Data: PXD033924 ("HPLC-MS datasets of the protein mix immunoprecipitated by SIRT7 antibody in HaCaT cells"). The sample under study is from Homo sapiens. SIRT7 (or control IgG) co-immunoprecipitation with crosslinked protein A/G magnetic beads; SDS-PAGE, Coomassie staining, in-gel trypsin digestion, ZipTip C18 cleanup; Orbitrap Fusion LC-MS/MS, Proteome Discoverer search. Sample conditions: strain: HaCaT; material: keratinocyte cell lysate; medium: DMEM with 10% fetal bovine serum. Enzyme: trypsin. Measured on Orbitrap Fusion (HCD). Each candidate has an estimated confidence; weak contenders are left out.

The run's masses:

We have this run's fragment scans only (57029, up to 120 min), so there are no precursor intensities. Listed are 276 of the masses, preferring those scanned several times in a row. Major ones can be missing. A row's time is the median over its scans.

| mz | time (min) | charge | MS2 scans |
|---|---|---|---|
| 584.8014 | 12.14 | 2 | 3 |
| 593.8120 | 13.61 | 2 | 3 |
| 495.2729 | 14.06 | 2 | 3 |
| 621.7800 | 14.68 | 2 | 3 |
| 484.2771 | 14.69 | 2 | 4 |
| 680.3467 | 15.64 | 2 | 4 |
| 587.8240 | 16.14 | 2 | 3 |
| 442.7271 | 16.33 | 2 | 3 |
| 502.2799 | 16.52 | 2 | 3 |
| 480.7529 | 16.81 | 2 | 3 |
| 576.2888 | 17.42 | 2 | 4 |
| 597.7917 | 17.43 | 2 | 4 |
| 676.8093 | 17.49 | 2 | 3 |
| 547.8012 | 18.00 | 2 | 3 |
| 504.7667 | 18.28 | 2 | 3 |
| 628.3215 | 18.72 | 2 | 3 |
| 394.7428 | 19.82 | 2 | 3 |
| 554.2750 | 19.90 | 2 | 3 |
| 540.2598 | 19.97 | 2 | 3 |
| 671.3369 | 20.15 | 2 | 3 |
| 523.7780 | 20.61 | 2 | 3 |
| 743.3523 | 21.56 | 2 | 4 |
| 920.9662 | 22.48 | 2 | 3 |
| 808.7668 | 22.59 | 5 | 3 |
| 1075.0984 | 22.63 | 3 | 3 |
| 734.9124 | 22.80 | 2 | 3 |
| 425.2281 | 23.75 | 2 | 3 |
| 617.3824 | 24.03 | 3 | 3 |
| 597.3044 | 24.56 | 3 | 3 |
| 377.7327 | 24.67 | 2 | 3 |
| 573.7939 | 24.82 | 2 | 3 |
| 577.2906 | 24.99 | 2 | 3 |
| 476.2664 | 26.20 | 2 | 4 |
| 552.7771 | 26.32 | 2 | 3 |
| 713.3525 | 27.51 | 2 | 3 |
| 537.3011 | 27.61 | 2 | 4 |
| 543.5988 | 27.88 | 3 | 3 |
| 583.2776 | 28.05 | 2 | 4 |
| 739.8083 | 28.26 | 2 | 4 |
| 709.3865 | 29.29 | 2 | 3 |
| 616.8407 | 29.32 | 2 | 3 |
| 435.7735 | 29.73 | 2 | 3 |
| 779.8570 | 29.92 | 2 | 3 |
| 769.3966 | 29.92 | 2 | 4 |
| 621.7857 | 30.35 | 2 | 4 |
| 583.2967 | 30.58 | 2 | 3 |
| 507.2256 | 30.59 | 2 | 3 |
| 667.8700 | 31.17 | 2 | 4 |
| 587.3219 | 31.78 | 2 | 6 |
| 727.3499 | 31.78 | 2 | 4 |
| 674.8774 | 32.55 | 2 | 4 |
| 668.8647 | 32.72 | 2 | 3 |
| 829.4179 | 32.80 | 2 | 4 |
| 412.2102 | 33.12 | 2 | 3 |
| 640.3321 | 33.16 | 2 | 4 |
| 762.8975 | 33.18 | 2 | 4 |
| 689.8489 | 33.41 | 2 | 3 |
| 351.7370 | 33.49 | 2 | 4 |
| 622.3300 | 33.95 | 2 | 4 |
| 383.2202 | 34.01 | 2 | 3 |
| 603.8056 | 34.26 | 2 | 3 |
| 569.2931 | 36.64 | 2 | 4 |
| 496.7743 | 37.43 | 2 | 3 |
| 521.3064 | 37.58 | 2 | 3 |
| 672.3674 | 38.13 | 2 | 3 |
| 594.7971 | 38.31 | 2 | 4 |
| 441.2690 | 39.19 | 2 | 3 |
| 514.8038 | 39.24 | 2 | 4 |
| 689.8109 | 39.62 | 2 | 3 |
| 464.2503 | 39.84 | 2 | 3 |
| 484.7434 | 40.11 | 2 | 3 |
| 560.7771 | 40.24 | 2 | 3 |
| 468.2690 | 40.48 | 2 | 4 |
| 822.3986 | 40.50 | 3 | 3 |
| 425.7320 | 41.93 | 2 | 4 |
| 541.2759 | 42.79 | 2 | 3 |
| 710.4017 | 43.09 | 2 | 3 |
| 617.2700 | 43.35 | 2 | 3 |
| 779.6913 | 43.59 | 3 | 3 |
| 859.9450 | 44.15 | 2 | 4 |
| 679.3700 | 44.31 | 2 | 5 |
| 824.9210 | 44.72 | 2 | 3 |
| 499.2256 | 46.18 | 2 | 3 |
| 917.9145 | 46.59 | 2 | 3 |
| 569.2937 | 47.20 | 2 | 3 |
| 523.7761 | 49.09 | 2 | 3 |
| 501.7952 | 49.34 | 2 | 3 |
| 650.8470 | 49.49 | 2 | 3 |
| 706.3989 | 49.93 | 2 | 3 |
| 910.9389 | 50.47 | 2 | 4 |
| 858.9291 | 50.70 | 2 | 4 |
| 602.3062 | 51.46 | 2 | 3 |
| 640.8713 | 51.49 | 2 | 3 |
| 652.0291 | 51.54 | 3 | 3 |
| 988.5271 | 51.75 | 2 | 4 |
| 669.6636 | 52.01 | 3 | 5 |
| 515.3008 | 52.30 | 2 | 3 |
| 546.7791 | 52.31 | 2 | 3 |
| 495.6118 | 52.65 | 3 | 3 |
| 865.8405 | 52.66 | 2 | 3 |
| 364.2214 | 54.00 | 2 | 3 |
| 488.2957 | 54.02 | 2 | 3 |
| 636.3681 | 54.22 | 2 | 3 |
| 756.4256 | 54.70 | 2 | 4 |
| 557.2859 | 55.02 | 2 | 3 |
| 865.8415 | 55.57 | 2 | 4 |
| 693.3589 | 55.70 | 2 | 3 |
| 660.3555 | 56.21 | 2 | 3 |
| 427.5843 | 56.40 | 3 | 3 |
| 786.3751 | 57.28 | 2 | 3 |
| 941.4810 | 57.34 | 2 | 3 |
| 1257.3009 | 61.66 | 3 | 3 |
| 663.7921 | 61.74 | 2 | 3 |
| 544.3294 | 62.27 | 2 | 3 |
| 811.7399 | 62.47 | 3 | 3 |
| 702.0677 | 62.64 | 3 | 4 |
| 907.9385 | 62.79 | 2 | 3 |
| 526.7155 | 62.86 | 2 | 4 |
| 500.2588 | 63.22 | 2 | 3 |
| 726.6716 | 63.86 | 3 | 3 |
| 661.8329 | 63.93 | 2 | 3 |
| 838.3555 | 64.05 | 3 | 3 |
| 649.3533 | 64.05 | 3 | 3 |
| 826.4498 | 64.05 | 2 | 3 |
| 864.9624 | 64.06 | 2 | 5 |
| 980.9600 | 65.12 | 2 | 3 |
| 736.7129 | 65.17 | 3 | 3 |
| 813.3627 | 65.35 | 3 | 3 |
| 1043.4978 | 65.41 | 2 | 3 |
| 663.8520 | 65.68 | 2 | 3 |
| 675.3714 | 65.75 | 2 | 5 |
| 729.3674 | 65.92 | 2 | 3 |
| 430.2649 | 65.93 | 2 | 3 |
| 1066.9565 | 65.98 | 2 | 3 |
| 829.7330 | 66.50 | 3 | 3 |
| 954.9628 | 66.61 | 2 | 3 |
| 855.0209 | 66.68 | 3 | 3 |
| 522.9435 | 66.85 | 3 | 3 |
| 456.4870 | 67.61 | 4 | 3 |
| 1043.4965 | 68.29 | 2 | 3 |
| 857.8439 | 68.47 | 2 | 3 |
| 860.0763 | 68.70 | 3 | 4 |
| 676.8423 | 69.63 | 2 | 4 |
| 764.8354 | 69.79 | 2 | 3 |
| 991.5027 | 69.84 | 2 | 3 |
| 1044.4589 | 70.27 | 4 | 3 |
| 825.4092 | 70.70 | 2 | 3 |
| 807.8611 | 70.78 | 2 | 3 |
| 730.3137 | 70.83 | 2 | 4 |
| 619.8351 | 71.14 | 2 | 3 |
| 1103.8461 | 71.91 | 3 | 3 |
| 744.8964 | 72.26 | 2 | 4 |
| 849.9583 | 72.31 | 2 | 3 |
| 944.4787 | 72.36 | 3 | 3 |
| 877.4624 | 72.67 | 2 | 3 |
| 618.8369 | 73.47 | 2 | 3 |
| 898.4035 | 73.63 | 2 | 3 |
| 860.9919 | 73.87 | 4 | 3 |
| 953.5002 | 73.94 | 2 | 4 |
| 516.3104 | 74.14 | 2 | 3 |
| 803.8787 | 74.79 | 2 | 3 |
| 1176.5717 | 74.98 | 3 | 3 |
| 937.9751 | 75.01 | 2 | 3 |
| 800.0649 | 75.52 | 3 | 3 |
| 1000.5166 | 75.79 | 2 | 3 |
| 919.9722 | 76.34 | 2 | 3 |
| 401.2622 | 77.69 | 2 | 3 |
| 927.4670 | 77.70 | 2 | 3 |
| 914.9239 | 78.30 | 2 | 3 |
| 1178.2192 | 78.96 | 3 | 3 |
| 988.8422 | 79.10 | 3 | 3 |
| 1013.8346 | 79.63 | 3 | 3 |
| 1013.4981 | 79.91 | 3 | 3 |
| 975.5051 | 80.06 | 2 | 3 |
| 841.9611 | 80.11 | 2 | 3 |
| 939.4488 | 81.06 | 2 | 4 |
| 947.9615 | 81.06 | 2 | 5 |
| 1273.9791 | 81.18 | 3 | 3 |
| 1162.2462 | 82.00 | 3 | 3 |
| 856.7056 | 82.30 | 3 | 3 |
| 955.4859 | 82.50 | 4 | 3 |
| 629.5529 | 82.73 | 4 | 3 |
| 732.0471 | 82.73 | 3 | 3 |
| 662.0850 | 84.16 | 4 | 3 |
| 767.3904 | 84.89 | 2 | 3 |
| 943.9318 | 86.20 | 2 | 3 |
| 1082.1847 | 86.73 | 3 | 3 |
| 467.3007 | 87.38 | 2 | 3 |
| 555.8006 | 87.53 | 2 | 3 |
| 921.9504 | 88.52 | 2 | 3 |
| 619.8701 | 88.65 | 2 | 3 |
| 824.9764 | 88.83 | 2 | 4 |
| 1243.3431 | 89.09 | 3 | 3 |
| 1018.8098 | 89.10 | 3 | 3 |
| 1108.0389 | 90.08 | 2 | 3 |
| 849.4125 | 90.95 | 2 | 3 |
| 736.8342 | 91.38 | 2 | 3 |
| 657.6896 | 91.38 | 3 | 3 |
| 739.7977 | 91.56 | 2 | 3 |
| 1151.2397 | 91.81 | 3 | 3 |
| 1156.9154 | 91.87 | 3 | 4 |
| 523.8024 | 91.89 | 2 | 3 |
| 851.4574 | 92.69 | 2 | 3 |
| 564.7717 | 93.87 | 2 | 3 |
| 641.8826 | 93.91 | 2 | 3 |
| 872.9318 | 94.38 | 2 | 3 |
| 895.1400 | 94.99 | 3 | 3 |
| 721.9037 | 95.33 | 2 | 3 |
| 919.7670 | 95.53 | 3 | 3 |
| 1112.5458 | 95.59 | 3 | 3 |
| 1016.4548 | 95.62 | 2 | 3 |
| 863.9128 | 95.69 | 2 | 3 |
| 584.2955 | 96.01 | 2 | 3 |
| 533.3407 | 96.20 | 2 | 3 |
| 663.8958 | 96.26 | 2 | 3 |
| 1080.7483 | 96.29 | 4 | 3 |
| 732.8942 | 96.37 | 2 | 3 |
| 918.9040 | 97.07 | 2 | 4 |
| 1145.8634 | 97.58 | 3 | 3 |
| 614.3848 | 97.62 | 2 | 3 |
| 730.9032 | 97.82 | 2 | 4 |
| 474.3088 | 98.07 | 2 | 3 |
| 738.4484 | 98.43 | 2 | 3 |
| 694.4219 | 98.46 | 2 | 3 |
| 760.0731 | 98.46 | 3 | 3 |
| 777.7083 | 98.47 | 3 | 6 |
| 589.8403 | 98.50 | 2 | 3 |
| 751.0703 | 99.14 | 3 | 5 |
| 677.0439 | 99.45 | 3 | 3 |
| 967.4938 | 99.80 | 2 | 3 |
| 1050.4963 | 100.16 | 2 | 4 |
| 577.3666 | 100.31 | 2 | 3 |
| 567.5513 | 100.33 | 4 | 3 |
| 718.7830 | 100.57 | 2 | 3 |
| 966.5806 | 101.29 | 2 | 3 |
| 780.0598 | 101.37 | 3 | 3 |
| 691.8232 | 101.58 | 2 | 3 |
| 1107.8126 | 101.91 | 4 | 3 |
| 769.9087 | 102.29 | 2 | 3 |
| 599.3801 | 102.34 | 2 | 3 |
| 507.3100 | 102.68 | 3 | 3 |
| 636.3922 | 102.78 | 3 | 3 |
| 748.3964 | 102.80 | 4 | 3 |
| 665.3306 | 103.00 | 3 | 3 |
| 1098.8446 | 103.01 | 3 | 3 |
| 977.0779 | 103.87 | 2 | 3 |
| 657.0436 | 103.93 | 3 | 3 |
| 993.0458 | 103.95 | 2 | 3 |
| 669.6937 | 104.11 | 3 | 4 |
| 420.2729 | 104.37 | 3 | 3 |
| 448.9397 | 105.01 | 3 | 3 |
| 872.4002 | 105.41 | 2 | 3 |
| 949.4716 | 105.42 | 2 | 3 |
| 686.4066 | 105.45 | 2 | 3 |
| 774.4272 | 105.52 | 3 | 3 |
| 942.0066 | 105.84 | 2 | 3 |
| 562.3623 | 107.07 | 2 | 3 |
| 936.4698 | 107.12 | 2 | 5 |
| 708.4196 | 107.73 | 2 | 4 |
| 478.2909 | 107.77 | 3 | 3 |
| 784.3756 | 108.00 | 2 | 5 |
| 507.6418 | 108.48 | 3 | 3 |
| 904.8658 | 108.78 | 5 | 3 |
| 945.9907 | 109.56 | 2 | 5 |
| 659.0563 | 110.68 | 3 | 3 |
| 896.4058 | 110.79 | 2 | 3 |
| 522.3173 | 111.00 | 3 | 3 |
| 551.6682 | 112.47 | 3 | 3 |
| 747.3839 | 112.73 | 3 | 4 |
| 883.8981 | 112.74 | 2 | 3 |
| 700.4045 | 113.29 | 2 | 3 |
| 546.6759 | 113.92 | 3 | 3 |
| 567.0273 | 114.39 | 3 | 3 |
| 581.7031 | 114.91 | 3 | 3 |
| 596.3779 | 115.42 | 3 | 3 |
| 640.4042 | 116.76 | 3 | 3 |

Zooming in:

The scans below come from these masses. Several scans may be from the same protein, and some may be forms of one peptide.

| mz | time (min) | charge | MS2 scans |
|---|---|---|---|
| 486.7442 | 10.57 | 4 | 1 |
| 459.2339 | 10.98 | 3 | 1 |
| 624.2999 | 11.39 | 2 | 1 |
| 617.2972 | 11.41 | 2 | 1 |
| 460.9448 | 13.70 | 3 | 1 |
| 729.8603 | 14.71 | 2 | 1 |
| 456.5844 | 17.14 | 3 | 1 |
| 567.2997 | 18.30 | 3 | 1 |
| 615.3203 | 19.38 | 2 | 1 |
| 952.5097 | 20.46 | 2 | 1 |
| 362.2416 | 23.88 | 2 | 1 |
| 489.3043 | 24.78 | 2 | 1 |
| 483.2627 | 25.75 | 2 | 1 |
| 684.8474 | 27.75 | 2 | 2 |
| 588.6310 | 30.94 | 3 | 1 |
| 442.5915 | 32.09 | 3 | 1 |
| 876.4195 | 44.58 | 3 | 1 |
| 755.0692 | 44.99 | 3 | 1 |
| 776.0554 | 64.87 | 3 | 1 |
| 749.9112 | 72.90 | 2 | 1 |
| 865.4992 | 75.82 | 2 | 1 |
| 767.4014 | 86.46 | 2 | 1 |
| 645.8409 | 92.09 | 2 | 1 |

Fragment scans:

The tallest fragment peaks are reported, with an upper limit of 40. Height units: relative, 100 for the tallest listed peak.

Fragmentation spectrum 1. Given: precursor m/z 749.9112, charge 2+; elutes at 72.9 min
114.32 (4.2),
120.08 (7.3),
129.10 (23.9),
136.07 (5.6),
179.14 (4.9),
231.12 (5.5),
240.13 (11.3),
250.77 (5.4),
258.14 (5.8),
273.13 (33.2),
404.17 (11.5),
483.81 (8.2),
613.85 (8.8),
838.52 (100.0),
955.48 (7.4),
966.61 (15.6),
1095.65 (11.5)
Fragment ions: 838.52 = y8 | 966.61 = y9 +K | 483.81 = y9^2 | 1095.65 = y10 +E | 613.85 = y11^2 +M | 273.13 = b2 +[+42.0106]-MV | 404.17 = b3 +M | 231.12 = internal-VM | 240.13 = internal-EK-H2O | 258.14 = internal-EK
Shortlist:
1) [+42.0106]-MVMEKPSPLLVGR, probability 90%
Source protein: Ras GTPase-activating protein-binding protein 1 (G3BP1, Q13283) (or a close relative)

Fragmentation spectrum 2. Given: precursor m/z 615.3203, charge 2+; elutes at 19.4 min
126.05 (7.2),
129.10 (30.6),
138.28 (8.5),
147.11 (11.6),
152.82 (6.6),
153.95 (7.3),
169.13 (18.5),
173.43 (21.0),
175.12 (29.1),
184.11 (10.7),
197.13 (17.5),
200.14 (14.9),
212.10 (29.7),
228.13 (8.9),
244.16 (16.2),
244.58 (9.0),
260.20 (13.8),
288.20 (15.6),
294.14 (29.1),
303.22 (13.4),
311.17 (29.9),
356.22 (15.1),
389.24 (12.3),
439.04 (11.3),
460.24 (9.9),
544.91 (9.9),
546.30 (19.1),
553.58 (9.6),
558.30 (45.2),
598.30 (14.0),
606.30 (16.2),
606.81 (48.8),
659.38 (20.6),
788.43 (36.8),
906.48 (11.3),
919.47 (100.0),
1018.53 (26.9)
Fragment ions: 175.12 = y1 +R | 303.22 = y2 +K | 546.30 = y4 +NE | 659.38 = y5 +L | 788.43 = y6 +E | 919.47 = y7 +M | 460.24 = y7^2 | 1018.53 = y8 +V | 558.30 = y9^2 +P | 212.10 = b2 +NP | 311.17 = b3 +V | 294.14 = b3-NH3 | 184.11 = a2 | 606.30 = precursor-H2O^2 | 606.81 = precursor-NH3^2 | 169.13 = internal-PV-CO | 197.13 = internal-PV
Shortlist:
1) NPVMELNEKR, probability 99%
Source protein: Interleukin enhancer-binding factor 3 (ILF3, Q12906) (or a close relative)

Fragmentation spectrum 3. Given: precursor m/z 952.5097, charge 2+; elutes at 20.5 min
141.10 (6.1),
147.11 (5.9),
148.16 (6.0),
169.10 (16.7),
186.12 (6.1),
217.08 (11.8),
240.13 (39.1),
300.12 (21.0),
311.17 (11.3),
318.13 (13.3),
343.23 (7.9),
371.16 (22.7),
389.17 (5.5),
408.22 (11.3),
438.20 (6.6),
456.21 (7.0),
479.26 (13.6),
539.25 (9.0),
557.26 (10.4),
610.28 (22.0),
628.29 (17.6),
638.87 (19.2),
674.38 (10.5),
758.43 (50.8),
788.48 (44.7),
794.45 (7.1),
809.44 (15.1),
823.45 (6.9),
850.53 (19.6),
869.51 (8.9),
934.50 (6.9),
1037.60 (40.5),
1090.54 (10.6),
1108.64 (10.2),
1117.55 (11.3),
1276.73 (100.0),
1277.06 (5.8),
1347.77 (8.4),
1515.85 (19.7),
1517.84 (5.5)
Fragment ions: 147.11 = y1 +K | 343.23 = y3 +PV | 869.51 = y8 | 1037.60 = y10 +PA | 1108.64 = y11 +A | 1276.73 = y13 +PA | 638.87 = y13^2 | 1347.77 = y14 +A | 674.38 = y14^2 | 1515.85 = y16 +PA | 758.43 = y16^2 | 217.08 = b2 +SE | 318.13 = b3 +T | 389.17 = b4 +A | 557.26 = b6 +PA | 628.29 = b7 +A | 300.12 = b3-H2O | 371.16 = b4-H2O | 539.25 = b6-H2O | 610.28 = b7-H2O | 141.10 = internal-AP-CO | 169.10 = internal-AP | 240.13 = internal-APA | 311.17 = internal-APAA | 408.22 = internal-PAAPA | 479.26 = internal-PAAPAA
Shortlist:
1) SETAPAAPAAPAPAEKTPVK, probability 99%
Source protein: Histone H1.4 (H1-4, P10412)

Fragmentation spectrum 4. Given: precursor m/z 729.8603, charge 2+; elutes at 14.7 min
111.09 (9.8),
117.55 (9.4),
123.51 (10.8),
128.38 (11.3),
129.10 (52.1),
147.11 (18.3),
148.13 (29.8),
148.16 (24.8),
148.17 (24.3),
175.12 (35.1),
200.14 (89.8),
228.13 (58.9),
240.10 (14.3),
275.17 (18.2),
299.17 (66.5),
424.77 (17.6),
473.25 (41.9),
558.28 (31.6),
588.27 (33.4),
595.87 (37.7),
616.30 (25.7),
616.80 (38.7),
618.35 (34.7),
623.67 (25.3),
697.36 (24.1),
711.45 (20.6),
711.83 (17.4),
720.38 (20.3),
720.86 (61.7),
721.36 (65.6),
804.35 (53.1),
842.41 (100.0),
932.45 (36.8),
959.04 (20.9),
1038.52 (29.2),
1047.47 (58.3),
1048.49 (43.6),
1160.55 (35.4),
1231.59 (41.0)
Fragment ions: 175.12 = y1 +R | 473.25 = y4 +SNP | 588.27 = y5 +D | 804.35 = y7 +TD | 932.45 = y8 +K | 1047.47 = y9 +D | 1160.55 = y10 +L | 1231.59 = y11 +A | 616.30 = y11^2 | 228.13 = b2 +NI | 299.17 = b3 +A | 200.14 = a2 | 720.86 = precursor-H2O^2 | 721.36 = precursor-NH3^2 | 616.80 = y11^2 M+1
Shortlist:
1) NIALDKTDDSNPR, probability 99%
Source protein: WD repeat-containing protein 70 (WDR70, Q9NW82)

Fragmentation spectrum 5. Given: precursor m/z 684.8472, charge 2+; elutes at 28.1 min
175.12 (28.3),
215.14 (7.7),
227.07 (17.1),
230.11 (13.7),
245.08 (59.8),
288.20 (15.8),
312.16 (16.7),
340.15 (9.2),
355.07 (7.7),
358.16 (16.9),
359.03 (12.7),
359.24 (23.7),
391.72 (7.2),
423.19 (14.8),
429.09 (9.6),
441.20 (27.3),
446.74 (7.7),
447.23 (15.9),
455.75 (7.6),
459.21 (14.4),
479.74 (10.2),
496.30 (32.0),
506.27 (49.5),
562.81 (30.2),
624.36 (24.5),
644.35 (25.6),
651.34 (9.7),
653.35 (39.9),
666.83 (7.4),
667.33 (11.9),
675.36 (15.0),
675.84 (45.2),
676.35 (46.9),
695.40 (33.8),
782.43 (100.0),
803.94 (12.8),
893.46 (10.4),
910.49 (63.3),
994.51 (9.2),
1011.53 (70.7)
Fragment ions: 175.12 = y1 +R | 288.20 = y2 +L | 359.24 = y3 +A | 496.30 = y4 +H | 624.36 = y5 +Q | 695.40 = y6 +A | 782.43 = y7 +S | 391.72 = y7^2 | 910.49 = y8 +Q | 455.75 = y8^2 | 1011.53 = y9 +T | 506.27 = y9^2 | 562.81 = y10^2 +I | 245.08 = b2 +ED | 358.16 = b3 +I | 459.21 = b4 +T | 893.46 = y8-NH3 | 446.74 = y8-H2O^2 | 447.23 = y8-NH3^2 | 994.51 = y9-NH3 | 227.07 = b2-H2O | 340.15 = b3-H2O | 441.20 = b4-H2O | 675.84 = precursor-H2O^2 | 215.14 = internal-IT | 230.11 = internal-TQ | 676.35 = precursor-H2O^2 M+1
Shortlist:
1) EDITQSAQHALR, probability 99%
Source protein: Interleukin enhancer-binding factor 3 (ILF3, Q12906)

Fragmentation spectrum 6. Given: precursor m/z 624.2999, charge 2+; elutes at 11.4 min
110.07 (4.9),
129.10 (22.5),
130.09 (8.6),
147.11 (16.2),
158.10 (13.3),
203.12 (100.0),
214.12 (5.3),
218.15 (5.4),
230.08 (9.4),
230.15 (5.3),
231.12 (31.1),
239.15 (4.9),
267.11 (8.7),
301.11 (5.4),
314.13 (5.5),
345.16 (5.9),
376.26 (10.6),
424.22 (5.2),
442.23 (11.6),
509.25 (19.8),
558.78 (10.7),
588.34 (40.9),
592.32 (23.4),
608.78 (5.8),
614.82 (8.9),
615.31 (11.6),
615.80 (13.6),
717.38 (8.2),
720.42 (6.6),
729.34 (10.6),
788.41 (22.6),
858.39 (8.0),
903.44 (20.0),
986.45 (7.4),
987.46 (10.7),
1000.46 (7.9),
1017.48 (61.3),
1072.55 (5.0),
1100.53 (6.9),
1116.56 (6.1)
Fragment ions: 147.11 = y1 +K | 376.26 = y3 +TK | 588.34 = y5 +PD | 717.38 = y6 +E | 788.41 = y7 +A | 903.44 = y8 +D | 1017.48 = y9 +N | 509.25 = y9^2 | 1116.56 = y10 +V | 558.78 = y10^2 | 231.12 = b2 +MV | 345.16 = b3 +N | 129.10 = y1-H2O | 130.09 = y1-NH3 | 1000.46 = y9-NH3 | 203.12 = a2 | 214.12 = internal-VN | 230.08 = internal-ND | 301.11 = internal-NDA | 314.13 = internal-PDT | 442.23 = internal-PDTK
Shortlist:
1) MVNDAEPDTKK, probability 99%
Source protein: ATP-dependent RNA helicase DDX18 (DDX18, Q9NVP1)

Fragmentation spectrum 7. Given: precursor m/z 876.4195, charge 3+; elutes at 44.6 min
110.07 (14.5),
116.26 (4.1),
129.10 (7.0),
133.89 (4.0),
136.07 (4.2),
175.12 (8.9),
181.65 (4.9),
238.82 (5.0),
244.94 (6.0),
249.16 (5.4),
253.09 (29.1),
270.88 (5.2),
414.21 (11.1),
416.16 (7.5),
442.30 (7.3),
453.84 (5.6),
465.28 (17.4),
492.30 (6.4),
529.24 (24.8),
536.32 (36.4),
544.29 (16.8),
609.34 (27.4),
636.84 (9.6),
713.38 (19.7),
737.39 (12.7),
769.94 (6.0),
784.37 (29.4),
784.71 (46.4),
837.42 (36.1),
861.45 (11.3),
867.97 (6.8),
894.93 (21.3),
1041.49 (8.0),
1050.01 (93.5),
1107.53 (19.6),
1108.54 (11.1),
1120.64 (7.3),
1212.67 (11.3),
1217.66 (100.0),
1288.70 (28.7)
Fragment ions: 175.12 = y1 +R | 544.29 = y9^2 | 837.42 = y15^2 | 894.93 = y16^2 +N[+0.9840] | 1050.01 = y19^2 +PNV | 1107.53 = y20^2 +D | 784.37 = y21^3 +H | 414.21 = b3 +LYH | 529.24 = b4 +D | 1041.49 = y19-NH3^2 | 249.16 = a2 | 416.16 = internal-YHD | 110.07 = imm(H) | 136.07 = imm(Y) | 784.71 = y21^3 M+1
Shortlist:
1) LYHDPNVN[+0.9840]GGTELEPVEGNPYRR, probability 90%
Source protein: Nuclear pore complex protein Nup107 (NUP107, P57740)

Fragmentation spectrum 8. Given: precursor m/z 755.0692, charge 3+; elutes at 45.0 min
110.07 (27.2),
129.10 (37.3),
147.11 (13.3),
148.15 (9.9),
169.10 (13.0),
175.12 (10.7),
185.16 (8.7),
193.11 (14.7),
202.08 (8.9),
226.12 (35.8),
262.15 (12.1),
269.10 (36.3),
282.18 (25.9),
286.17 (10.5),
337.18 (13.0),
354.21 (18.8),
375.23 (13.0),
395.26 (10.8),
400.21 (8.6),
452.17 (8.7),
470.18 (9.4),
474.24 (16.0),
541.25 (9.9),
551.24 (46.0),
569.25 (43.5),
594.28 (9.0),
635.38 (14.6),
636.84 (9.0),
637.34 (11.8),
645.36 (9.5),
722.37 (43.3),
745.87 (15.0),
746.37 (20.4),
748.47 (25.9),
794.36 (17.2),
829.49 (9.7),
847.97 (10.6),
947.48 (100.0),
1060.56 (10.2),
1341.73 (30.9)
Fragment ions: 147.11 = y1 +K | 722.37 = y6 | 947.48 = y8 +PQ | 474.24 = y8^2 | 1060.56 = y9 +I | 1341.73 = y12 +PAL | 847.97 = y15^2 +PQK | 269.10 = b2 +HM | 470.18 = b4 +NS | 569.25 = b5 +V | 794.36 = b7 +PQ | 129.10 = y1-H2O | 452.17 = b4-H2O | 551.24 = b5-H2O | 541.25 = a5 | 169.10 = internal-PA | 202.08 = internal-NS | 226.12 = internal-PQ | 282.18 = internal-PAL | 354.21 = internal-PQK | 395.26 = internal-PALI | 635.38 = internal-PQKPAL | 110.07 = imm(H)
Shortlist:
1) HMNSVPQKPALIPQPTFTEK, probability 90%
Source protein: Nuclear pore complex protein Nup107 (NUP107, P57740)

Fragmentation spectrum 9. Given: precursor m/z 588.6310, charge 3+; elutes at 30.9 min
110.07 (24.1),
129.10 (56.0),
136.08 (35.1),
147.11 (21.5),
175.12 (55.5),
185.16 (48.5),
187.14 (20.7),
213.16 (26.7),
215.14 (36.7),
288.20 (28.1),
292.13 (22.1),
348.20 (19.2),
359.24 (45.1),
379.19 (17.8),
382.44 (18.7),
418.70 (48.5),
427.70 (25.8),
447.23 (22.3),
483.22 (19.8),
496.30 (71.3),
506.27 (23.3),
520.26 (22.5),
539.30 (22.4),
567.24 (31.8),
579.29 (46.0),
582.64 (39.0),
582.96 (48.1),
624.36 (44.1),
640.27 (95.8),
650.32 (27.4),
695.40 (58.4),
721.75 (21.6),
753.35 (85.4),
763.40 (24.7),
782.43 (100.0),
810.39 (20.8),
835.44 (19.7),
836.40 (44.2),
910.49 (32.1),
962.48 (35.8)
Relative to scan 5, this peptide measures about 395.19 Da heavier. The peaks in common include scan 5's y2, y3, y4, y5, y6, y7, y8 and y9^2. Moved by the same mass: scan 5's b2 to 640.27 (b5 here), b3 to 753.35 (b6 here).
Fragment ions: 175.12 = y1 +R | 288.20 = y2 +L | 359.24 = y3 +A | 496.30 = y4 +H | 624.36 = y5 +Q | 695.40 = y6 +A | 348.20 = y6^2 | 782.43 = y7 +S | 910.49 = y8 +Q | 506.27 = y9^2 +T | 640.27 = b5 | 753.35 = b6 +I | 427.70 = b7^2 +T | 447.23 = y8-NH3^2 | 836.40 = b7-H2O | 418.70 = b7-H2O^2 | 483.22 = b8-NH3^2 | 582.64 = precursor-H2O^3 | 582.96 = precursor-NH3^3 | 187.14 = internal-IT-CO | 215.14 = internal-IT | 110.07 = imm(H)
Shortlist:
1) [-17.0265]-QQREDITQSAQHALR, probability 99%
Source protein: Interleukin enhancer-binding factor 3 (ILF3, Q12906)

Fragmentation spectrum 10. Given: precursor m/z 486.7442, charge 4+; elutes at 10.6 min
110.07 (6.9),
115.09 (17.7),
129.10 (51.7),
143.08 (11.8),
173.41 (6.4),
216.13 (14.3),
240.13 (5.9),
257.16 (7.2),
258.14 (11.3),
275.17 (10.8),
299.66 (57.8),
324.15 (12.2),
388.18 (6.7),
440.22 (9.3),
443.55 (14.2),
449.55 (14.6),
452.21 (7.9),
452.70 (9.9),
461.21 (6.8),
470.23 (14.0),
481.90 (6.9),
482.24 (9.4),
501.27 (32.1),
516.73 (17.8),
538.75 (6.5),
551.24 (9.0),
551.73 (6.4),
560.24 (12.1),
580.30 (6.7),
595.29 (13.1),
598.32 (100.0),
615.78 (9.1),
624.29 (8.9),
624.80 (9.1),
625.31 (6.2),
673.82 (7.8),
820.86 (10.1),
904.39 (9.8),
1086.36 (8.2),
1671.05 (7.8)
Fragment ions: 275.17 = y2 +QK | 501.27 = y4 +PE | 598.32 = y5 +P | 299.66 = y5^2 | 143.08 = b2 +AA | 388.18 = b7^2 | 904.39 = b8 +E | 452.70 = b8^2 | 516.73 = b9^2 +Q | 560.24 = b10^2 +S | 624.29 = b11^2 +K | 673.82 = b12^2 +V | 449.55 = b12^3 | 481.90 = b13^3 +P | 129.10 = y1-H2O | 257.16 = y2-H2O | 258.14 = y2-NH3 | 580.30 = y5-H2O | 551.24 = b10-H2O^2 | 551.73 = b10-NH3^2 | 615.78 = b11-NH3^2 | 115.09 = a2 | 482.24 = precursor-H2O^4 | 216.13 = internal-SK | 324.15 = internal-PPE | 452.21 = internal-PPEQ | 110.07 = imm(H) | 624.80 = b11^2 M+1
Shortlist:
1) AAQHHTEEQSKVPPEQK, probability 99%
Source protein: RNA-binding protein 28 (RBM28, Q9NW13)

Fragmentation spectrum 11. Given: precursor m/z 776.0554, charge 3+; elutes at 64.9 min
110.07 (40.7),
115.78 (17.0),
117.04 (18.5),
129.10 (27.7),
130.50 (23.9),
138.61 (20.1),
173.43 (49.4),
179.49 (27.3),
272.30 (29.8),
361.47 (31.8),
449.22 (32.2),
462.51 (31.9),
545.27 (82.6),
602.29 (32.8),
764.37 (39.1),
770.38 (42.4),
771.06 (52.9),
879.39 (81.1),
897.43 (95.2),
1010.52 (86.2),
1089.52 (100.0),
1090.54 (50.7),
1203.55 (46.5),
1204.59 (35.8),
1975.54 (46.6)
Fragment ions: 764.37 = y6 | 879.39 = y7 +D | 1089.52 = y9 +PL | 545.27 = y9^2 | 1203.55 = y10 +N | 602.29 = y10^2 | 897.43 = b8 | 449.22 = b8^2 | 1010.52 = b9 +L | 770.38 = precursor-NH3^3 | 110.07 = imm(H)
Shortlist:
1) HQDLQFAGLLNPLDSPHHMR, probability 90%
Source protein: 28S rRNA (uridine-N(3))-methyltransferase (SPOUT1, Q5T280)

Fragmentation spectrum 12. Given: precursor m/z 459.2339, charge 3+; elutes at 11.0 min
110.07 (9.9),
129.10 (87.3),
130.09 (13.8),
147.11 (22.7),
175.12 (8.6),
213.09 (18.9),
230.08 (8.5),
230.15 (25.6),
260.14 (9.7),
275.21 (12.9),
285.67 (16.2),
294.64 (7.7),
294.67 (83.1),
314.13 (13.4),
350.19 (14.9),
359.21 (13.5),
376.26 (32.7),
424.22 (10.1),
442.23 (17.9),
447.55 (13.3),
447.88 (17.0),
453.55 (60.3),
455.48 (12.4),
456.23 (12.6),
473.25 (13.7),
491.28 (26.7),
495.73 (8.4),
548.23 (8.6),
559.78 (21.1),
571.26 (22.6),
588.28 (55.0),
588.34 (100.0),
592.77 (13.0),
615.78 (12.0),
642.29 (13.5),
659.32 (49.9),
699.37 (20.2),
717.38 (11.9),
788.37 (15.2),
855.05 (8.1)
Against scan 6, the neutral mass is about 128.09 Da heavier. Shared peaks include scan 6's y1, y3, y5 and y6. Moved by the same mass: that scan's b2 to 359.21 (b3 here), b3 to 473.25 (b4 here).
Fragment ions: 147.11 = y1 +K | 275.21 = y2 +K | 376.26 = y3 +T | 491.28 = y4 +D | 588.34 = y5 +P | 294.67 = y5^2 | 717.38 = y6 +E | 260.14 = b2 +KM | 359.21 = b3 +V | 473.25 = b4 +N | 588.28 = b5 +D | 294.64 = b5^2 | 659.32 = b6 +A | 788.37 = b7 +E | 129.10 = y1-H2O | 130.09 = y1-NH3 | 285.67 = y5-H2O^2 | 699.37 = y6-H2O | 350.19 = y6-H2O^2 | 615.78 = y11-NH3^2 | 456.23 = b4-NH3 | 571.26 = b5-NH3 | 642.29 = b6-NH3 | 453.55 = precursor-NH3^3 | 213.09 = internal-PD | 230.08 = internal-ND | 230.15 = internal-TK | 314.13 = internal-PDT | 442.23 = internal-PDTK
Shortlist:
1) KMVNDAEPDTKK, probability 99%
Source protein: ATP-dependent RNA helicase DDX18 (DDX18, Q9NVP1)

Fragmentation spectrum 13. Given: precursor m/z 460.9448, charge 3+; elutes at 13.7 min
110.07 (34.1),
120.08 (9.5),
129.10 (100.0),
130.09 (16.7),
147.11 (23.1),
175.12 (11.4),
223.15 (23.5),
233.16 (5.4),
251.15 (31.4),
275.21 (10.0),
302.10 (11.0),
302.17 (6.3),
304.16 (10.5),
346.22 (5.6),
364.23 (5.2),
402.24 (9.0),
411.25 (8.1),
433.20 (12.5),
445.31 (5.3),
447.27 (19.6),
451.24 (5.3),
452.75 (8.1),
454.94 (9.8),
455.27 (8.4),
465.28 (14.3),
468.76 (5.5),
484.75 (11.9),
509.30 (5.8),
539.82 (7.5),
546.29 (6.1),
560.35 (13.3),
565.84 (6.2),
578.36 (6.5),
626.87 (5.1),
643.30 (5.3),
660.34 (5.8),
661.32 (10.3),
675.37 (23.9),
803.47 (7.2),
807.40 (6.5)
Fragment ions: 147.11 = y1 +K | 275.21 = y2 +K | 445.31 = y4 +AV | 675.37 = y6 +DD | 803.47 = y7 +K | 402.24 = y7^2 | 509.30 = y9^2 +TL | 565.84 = y10^2 +L | 251.15 = b2 +HL | 364.23 = b3 +L | 465.28 = b4 +T | 578.36 = b5 +L | 411.25 = b7^2 +KD | 468.76 = b8^2 +D | 129.10 = y1-H2O | 130.09 = y1-NH3 | 346.22 = b3-H2O | 447.27 = b4-H2O | 223.15 = a2 | 454.94 = precursor-H2O^3 | 455.27 = precursor-NH3^3 | 302.10 = internal-DDA | 110.07 = imm(H)
Shortlist:
1) HLLTLKDDAVKK, probability 99%
Source protein: Something about silencing protein 10 (UTP3, Q9NQZ2)

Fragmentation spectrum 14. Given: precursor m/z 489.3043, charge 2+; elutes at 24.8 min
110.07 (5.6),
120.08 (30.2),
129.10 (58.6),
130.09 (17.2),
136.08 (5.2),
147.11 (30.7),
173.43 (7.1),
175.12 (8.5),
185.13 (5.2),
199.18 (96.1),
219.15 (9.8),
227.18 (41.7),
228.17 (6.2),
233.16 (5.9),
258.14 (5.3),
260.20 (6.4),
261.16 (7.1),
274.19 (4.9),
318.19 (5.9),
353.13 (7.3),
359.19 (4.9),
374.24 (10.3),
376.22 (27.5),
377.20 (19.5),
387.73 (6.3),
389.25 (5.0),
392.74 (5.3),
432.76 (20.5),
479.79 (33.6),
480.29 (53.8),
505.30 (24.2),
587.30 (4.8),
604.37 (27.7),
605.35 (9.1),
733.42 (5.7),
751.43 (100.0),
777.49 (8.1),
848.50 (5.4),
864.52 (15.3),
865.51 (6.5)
Fragment ions: 147.11 = y1 +K | 377.20 = y3 +TE | 505.30 = y4 +K | 604.37 = y5 +V | 751.43 = y6 +F | 376.22 = y6^2 | 864.52 = y7 +L | 432.76 = y7^2 | 227.18 = b2 +LL | 374.24 = b3 +F | 129.10 = y1-H2O | 130.09 = y1-NH3 | 258.14 = y2-H2O | 359.19 = y3-H2O | 733.42 = y6-H2O | 199.18 = a2 | 228.17 = internal-VK | 233.16 = internal-LF-CO | 261.16 = internal-LF | 120.08 = imm(F)
Shortlist:
1) LLFVKTEK, probability 99%
Source protein: Ribosomal L1 domain-containing protein 1 (RSL1D1, O76021)

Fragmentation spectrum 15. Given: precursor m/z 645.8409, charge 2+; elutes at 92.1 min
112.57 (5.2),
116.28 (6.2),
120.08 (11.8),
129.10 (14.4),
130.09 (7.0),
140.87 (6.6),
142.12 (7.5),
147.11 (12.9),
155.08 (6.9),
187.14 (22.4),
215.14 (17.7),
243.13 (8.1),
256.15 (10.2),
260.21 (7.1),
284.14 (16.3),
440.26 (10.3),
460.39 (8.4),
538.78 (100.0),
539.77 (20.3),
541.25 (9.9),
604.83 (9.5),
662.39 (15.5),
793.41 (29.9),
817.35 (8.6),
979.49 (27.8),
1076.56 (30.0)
Fragment ions: 147.11 = y1 +K | 793.41 = y6 | 979.49 = y7 +W | 1076.56 = y8 +P | 538.78 = y8^2 | 215.14 = b2 +LT | 129.10 = y1-H2O | 130.09 = y1-NH3 | 187.14 = a2 | 256.15 = internal-PW-CO | 284.14 = internal-PW | 541.25 = internal-PWEQ | 120.08 = imm(F)
Shortlist:
1) LTPWEQFLEK, probability 90%
Source protein: ESF1 homolog (ESF1, Q9H501)

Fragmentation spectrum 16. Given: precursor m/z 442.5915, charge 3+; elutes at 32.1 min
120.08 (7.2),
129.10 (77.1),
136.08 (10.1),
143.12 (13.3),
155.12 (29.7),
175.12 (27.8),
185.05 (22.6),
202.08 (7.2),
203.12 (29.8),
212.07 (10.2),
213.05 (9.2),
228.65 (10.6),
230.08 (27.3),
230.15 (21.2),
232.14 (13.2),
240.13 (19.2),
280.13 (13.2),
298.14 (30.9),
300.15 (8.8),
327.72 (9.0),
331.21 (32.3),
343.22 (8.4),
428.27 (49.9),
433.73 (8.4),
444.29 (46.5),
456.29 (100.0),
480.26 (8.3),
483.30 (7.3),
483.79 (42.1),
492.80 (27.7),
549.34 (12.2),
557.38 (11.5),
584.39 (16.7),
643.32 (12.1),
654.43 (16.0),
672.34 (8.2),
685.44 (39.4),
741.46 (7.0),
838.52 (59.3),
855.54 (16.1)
Fragment ions: 175.12 = y1 +R | 232.14 = y2 +G | 331.21 = y3 +V | 444.29 = y4 +L | 557.38 = y5 +L | 654.43 = y6 +P | 327.72 = y6^2 | 741.46 = y7 +S | 838.52 = y8 +P | 672.34 = b6 | 203.12 = a2
Shortlist:
1) VMEKPSPLLVGR, probability 99%
Source protein: Ras GTPase-activating protein-binding protein 1 (G3BP1, Q13283) (or a close relative)

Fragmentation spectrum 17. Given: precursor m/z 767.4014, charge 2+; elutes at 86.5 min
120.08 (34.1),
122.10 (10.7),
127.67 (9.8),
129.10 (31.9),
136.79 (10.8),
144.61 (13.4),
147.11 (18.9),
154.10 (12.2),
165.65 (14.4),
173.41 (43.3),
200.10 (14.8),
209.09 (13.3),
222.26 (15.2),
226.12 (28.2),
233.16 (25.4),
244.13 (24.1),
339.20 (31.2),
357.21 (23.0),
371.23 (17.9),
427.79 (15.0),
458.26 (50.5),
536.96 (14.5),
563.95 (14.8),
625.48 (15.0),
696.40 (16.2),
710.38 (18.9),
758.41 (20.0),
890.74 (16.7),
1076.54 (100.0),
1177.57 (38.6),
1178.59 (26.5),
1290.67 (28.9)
Compared with scan 15, the neutral mass is about 243.12 Da heavier. The peaks in common include scan 15's y1 and y8. Moved by the same mass: that scan's b2 to 458.26 (b4 here).
Fragment ions: 147.11 = y1 +K | 1076.54 = y8 | 1290.67 = y10 +LT | 244.13 = b2 +DK | 357.21 = b3 +L | 458.26 = b4 +T | 129.10 = y1-H2O | 371.23 = y3-H2O | 226.12 = b2-H2O | 339.20 = b3-H2O | 120.08 = imm(F)
Shortlist:
1) DKLTPWEQFLEK, probability 90%
Source protein: ESF1 homolog (ESF1, Q9H501)

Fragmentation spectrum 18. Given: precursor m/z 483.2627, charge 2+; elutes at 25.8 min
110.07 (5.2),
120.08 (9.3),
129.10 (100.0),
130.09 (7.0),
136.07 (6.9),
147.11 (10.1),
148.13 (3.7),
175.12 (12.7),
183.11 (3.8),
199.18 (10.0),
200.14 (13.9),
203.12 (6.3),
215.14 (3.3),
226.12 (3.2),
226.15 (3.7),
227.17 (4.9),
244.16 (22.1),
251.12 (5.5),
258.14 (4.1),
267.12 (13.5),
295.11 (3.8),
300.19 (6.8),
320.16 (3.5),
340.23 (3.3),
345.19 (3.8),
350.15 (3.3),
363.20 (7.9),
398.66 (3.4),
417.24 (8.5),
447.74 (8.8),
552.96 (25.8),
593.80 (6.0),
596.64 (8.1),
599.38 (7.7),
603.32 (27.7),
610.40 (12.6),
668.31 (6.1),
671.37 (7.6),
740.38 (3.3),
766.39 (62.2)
Fragment ions: 175.12 = y1 +R | 417.24 = y3 +LE | 603.32 = y4 +W | 766.39 = y5 +Y | 447.74 = y6^2 +K | 200.14 = b2 +AK | 363.20 = b3 +Y | 183.11 = b2-NH3 | 345.19 = b3-H2O | 136.07 = imm(Y)
Shortlist:
1) AKYWLER, probability 99%
Source protein: E3 SUMO-protein ligase RanBP2 (RANBP2, P49792)

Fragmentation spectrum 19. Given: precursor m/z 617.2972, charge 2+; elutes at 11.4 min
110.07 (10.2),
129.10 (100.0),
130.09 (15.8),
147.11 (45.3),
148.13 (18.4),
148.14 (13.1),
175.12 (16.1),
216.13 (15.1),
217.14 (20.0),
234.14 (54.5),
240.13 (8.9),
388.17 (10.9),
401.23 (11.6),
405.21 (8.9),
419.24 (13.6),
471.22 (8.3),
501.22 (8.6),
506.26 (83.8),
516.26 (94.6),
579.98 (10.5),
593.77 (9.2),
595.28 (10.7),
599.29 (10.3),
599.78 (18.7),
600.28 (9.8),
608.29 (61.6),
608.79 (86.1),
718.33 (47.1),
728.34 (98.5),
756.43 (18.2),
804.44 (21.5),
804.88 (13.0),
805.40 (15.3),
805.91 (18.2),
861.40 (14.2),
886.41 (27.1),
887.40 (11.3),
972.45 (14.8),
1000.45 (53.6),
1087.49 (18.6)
Fragment ions: 147.11 = y1 +K | 234.14 = y2 +S | 405.21 = y4 +GN | 506.26 = y5 +T | 718.33 = y7 +PD | 401.23 = b3 +IMR | 516.26 = b4 +D | 728.34 = b6 +PD | 886.41 = b8 +TG | 1000.45 = b9 +N | 1087.49 = b10 +S | 129.10 = y1-H2O | 130.09 = y1-NH3 | 216.13 = y2-H2O | 972.45 = y9-NH3 | 217.14 = a2 | 608.29 = precursor-H2O^2 | 608.79 = precursor-NH3^2
Shortlist:
1) IMRDPDTGNSK, probability 99%
Source protein: Splicing factor 3B subunit 4 (SF3B4, Q15427)

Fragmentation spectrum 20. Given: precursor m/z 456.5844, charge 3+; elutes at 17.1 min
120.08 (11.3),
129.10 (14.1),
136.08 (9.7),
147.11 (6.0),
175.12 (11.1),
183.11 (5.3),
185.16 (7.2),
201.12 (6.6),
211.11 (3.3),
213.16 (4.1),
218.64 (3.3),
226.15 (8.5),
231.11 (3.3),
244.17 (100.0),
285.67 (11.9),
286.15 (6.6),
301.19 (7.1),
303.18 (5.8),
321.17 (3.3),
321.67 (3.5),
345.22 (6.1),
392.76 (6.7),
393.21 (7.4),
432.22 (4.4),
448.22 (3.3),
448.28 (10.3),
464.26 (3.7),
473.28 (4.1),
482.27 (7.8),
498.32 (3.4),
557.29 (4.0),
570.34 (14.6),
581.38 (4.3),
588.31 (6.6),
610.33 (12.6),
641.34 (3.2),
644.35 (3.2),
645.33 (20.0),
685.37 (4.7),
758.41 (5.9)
Fragment ions: 175.12 = y1 +R | 303.18 = y2 +Q | 432.22 = y3 +E | 588.31 = y5 +GV | 645.33 = y6 +G | 758.41 = y7 +L | 286.15 = b2 +ER | 482.27 = b4 +PV | 610.33 = b5 +Q | 464.26 = b4-H2O
Shortlist:
1) ERPVQLGGVEQR, probability 99%
Source protein: Uncharacterized protein KIAA1671 (KIAA1671, Q9BY89)

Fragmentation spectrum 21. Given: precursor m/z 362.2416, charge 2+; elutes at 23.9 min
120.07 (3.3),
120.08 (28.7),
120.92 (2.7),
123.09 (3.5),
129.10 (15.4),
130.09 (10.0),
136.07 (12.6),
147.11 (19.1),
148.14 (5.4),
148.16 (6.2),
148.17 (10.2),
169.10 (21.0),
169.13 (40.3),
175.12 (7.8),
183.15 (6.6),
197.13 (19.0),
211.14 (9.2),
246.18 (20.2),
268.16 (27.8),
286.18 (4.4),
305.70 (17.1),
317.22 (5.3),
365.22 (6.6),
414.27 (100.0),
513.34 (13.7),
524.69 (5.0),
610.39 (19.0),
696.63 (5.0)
Fragment ions: 147.11 = y1 +K | 246.18 = y2 +V | 317.22 = y3 +A | 414.27 = y4 +P | 513.34 = y5 +V | 610.39 = y6 +P | 305.70 = y6^2 | 211.14 = b2 +LP | 129.10 = y1-H2O | 130.09 = y1-NH3 | 183.15 = a2 | 169.10 = internal-PA | 169.13 = internal-PV-CO | 197.13 = internal-PV | 268.16 = internal-VPA
Shortlist:
1) LPVPAVK, probability 95%
Source protein: Carnitine O-palmitoyltransferase 1, liver isoform (CPT1A, P50416)

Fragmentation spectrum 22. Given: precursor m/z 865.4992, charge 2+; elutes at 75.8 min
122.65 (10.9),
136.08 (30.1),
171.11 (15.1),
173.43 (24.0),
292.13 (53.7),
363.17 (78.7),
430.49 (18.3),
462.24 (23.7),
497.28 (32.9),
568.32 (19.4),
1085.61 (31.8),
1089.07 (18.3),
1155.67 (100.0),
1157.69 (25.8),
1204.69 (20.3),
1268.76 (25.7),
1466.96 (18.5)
Fragment ions: 1155.67 = y12 | 1268.76 = y13 +L | 292.13 = b2 +YQ | 363.17 = b3 +A | 462.24 = b4 +V | 171.11 = internal-AV | 136.08 = imm(Y)
Shortlist:
1) YQAVLPIQTGSLVAAAK, probability 90%
Source protein: Male-specific lethal 1 homolog (MSL1, Q68DK7)

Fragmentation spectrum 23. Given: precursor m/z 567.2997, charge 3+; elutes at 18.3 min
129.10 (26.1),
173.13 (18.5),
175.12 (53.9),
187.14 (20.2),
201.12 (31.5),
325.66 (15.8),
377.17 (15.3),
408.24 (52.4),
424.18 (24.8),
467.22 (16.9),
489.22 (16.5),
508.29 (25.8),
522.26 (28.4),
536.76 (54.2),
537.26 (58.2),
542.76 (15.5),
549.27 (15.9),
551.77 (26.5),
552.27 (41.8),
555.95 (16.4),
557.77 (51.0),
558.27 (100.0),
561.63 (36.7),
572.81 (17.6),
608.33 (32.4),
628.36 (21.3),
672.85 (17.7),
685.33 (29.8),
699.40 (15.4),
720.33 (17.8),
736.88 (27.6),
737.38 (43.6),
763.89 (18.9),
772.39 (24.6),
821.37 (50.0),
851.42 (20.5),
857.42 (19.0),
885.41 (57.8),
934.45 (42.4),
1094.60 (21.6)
Fragment ions: 175.12 = y1 +R | 408.24 = y8^2 | 508.29 = y10^2 +EA | 572.81 = y11^2 +E | 608.33 = y12^2 +A | 672.85 = y13^2 +E | 736.88 = y14^2 +Q | 772.39 = y15^2 +A | 685.33 = b6 | 885.41 = b8 +EA | 542.76 = b11^2 +GAA | 763.89 = y15-NH3^2 | 857.42 = a8 | 561.63 = precursor-NH3^3 | 737.38 = y14^2 M+1
Shortlist:
1) RAQEAEEAGAALRTAR, probability 99%
Source protein: Arf-GAP with coiled-coil, ANK repeat and PH domain-containing protein 1 (ACAP1, Q15027)

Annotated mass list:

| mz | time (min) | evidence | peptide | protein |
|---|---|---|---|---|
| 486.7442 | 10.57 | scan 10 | AAQHHTEEQSKVPPEQK | RBM28 |
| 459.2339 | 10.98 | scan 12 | KMVNDAEPDTKK | DDX18 |
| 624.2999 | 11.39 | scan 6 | MVNDAEPDTKK | DDX18 |
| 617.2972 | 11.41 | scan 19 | IMRDPDTGNSK | SF3B4 |
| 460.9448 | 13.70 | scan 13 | HLLTLKDDAVKK | UTP3 |
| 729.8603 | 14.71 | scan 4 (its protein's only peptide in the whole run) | NIALDKTDDSNPR | WDR70 (rests on one peptide) |
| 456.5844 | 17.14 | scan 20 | ERPVQLGGVEQR | KIAA1671 |
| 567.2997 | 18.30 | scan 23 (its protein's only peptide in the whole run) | RAQEAEEAGAALRTAR | ACAP1 (rests on one peptide) |
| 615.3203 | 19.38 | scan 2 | NPVMELNEKR | ILF3 (or a close relative) |
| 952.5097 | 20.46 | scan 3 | SETAPAAPAAPAPAEKTPVK | H1-4 |
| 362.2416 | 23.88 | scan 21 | LPVPAVK | CPT1A |
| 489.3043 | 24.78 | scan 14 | LLFVKTEK | RSL1D1 |
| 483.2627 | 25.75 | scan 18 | AKYWLER | RANBP2 |
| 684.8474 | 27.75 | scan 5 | EDITQSAQHALR | ILF3 |
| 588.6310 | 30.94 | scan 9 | [-17.0265]-QQREDITQSAQHALR | ILF3 |
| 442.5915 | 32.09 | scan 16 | VMEKPSPLLVGR | G3BP1 (or a close relative) |
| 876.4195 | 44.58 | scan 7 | LYHDPNVN[+0.9840]GGTELEPVEGNPYRR | NUP107 |
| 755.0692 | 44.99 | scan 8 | HMNSVPQKPALIPQPTFTEK | NUP107 |
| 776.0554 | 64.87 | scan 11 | HQDLQFAGLLNPLDSPHHMR | SPOUT1 |
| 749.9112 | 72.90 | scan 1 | [+42.0106]-MVMEKPSPLLVGR | G3BP1 (or a close relative) |
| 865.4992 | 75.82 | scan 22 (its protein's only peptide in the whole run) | YQAVLPIQTGSLVAAAK | MSL1 (rests on one peptide) |
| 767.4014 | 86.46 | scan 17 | DKLTPWEQFLEK | ESF1 |
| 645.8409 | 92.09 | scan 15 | LTPWEQFLEK | ESF1 |

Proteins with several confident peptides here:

- Scans 1 and 16: 2 peptides of Ras GTPase-activating protein-binding protein 1 (G3BP1, Q13283). These scans cover residues 1-13 of its 466 residues. Each could also come from a close relative.
- Scans 2, 5 and 9: 3 peptides of Interleukin enhancer-binding factor 3 (ILF3, Q12906). These scans cover residues 309-323 and 527-536 of its 894 residues. 1 of the peptides could also come from a close relative.
- Scans 6 and 12: 2 peptides of ATP-dependent RNA helicase DDX18 (DDX18, Q9NVP1). These scans cover residues 116-127 of its 670 residues.
- Scans 7 and 8: 2 peptides of Nuclear pore complex protein Nup107 (NUP107, P57740). These scans cover residues 383-405 and 766-785 of its 925 residues.
- Scans 15 and 17: 2 peptides of ESF1 homolog (ESF1, Q9H501). These scans cover residues 627-638 of its 851 residues.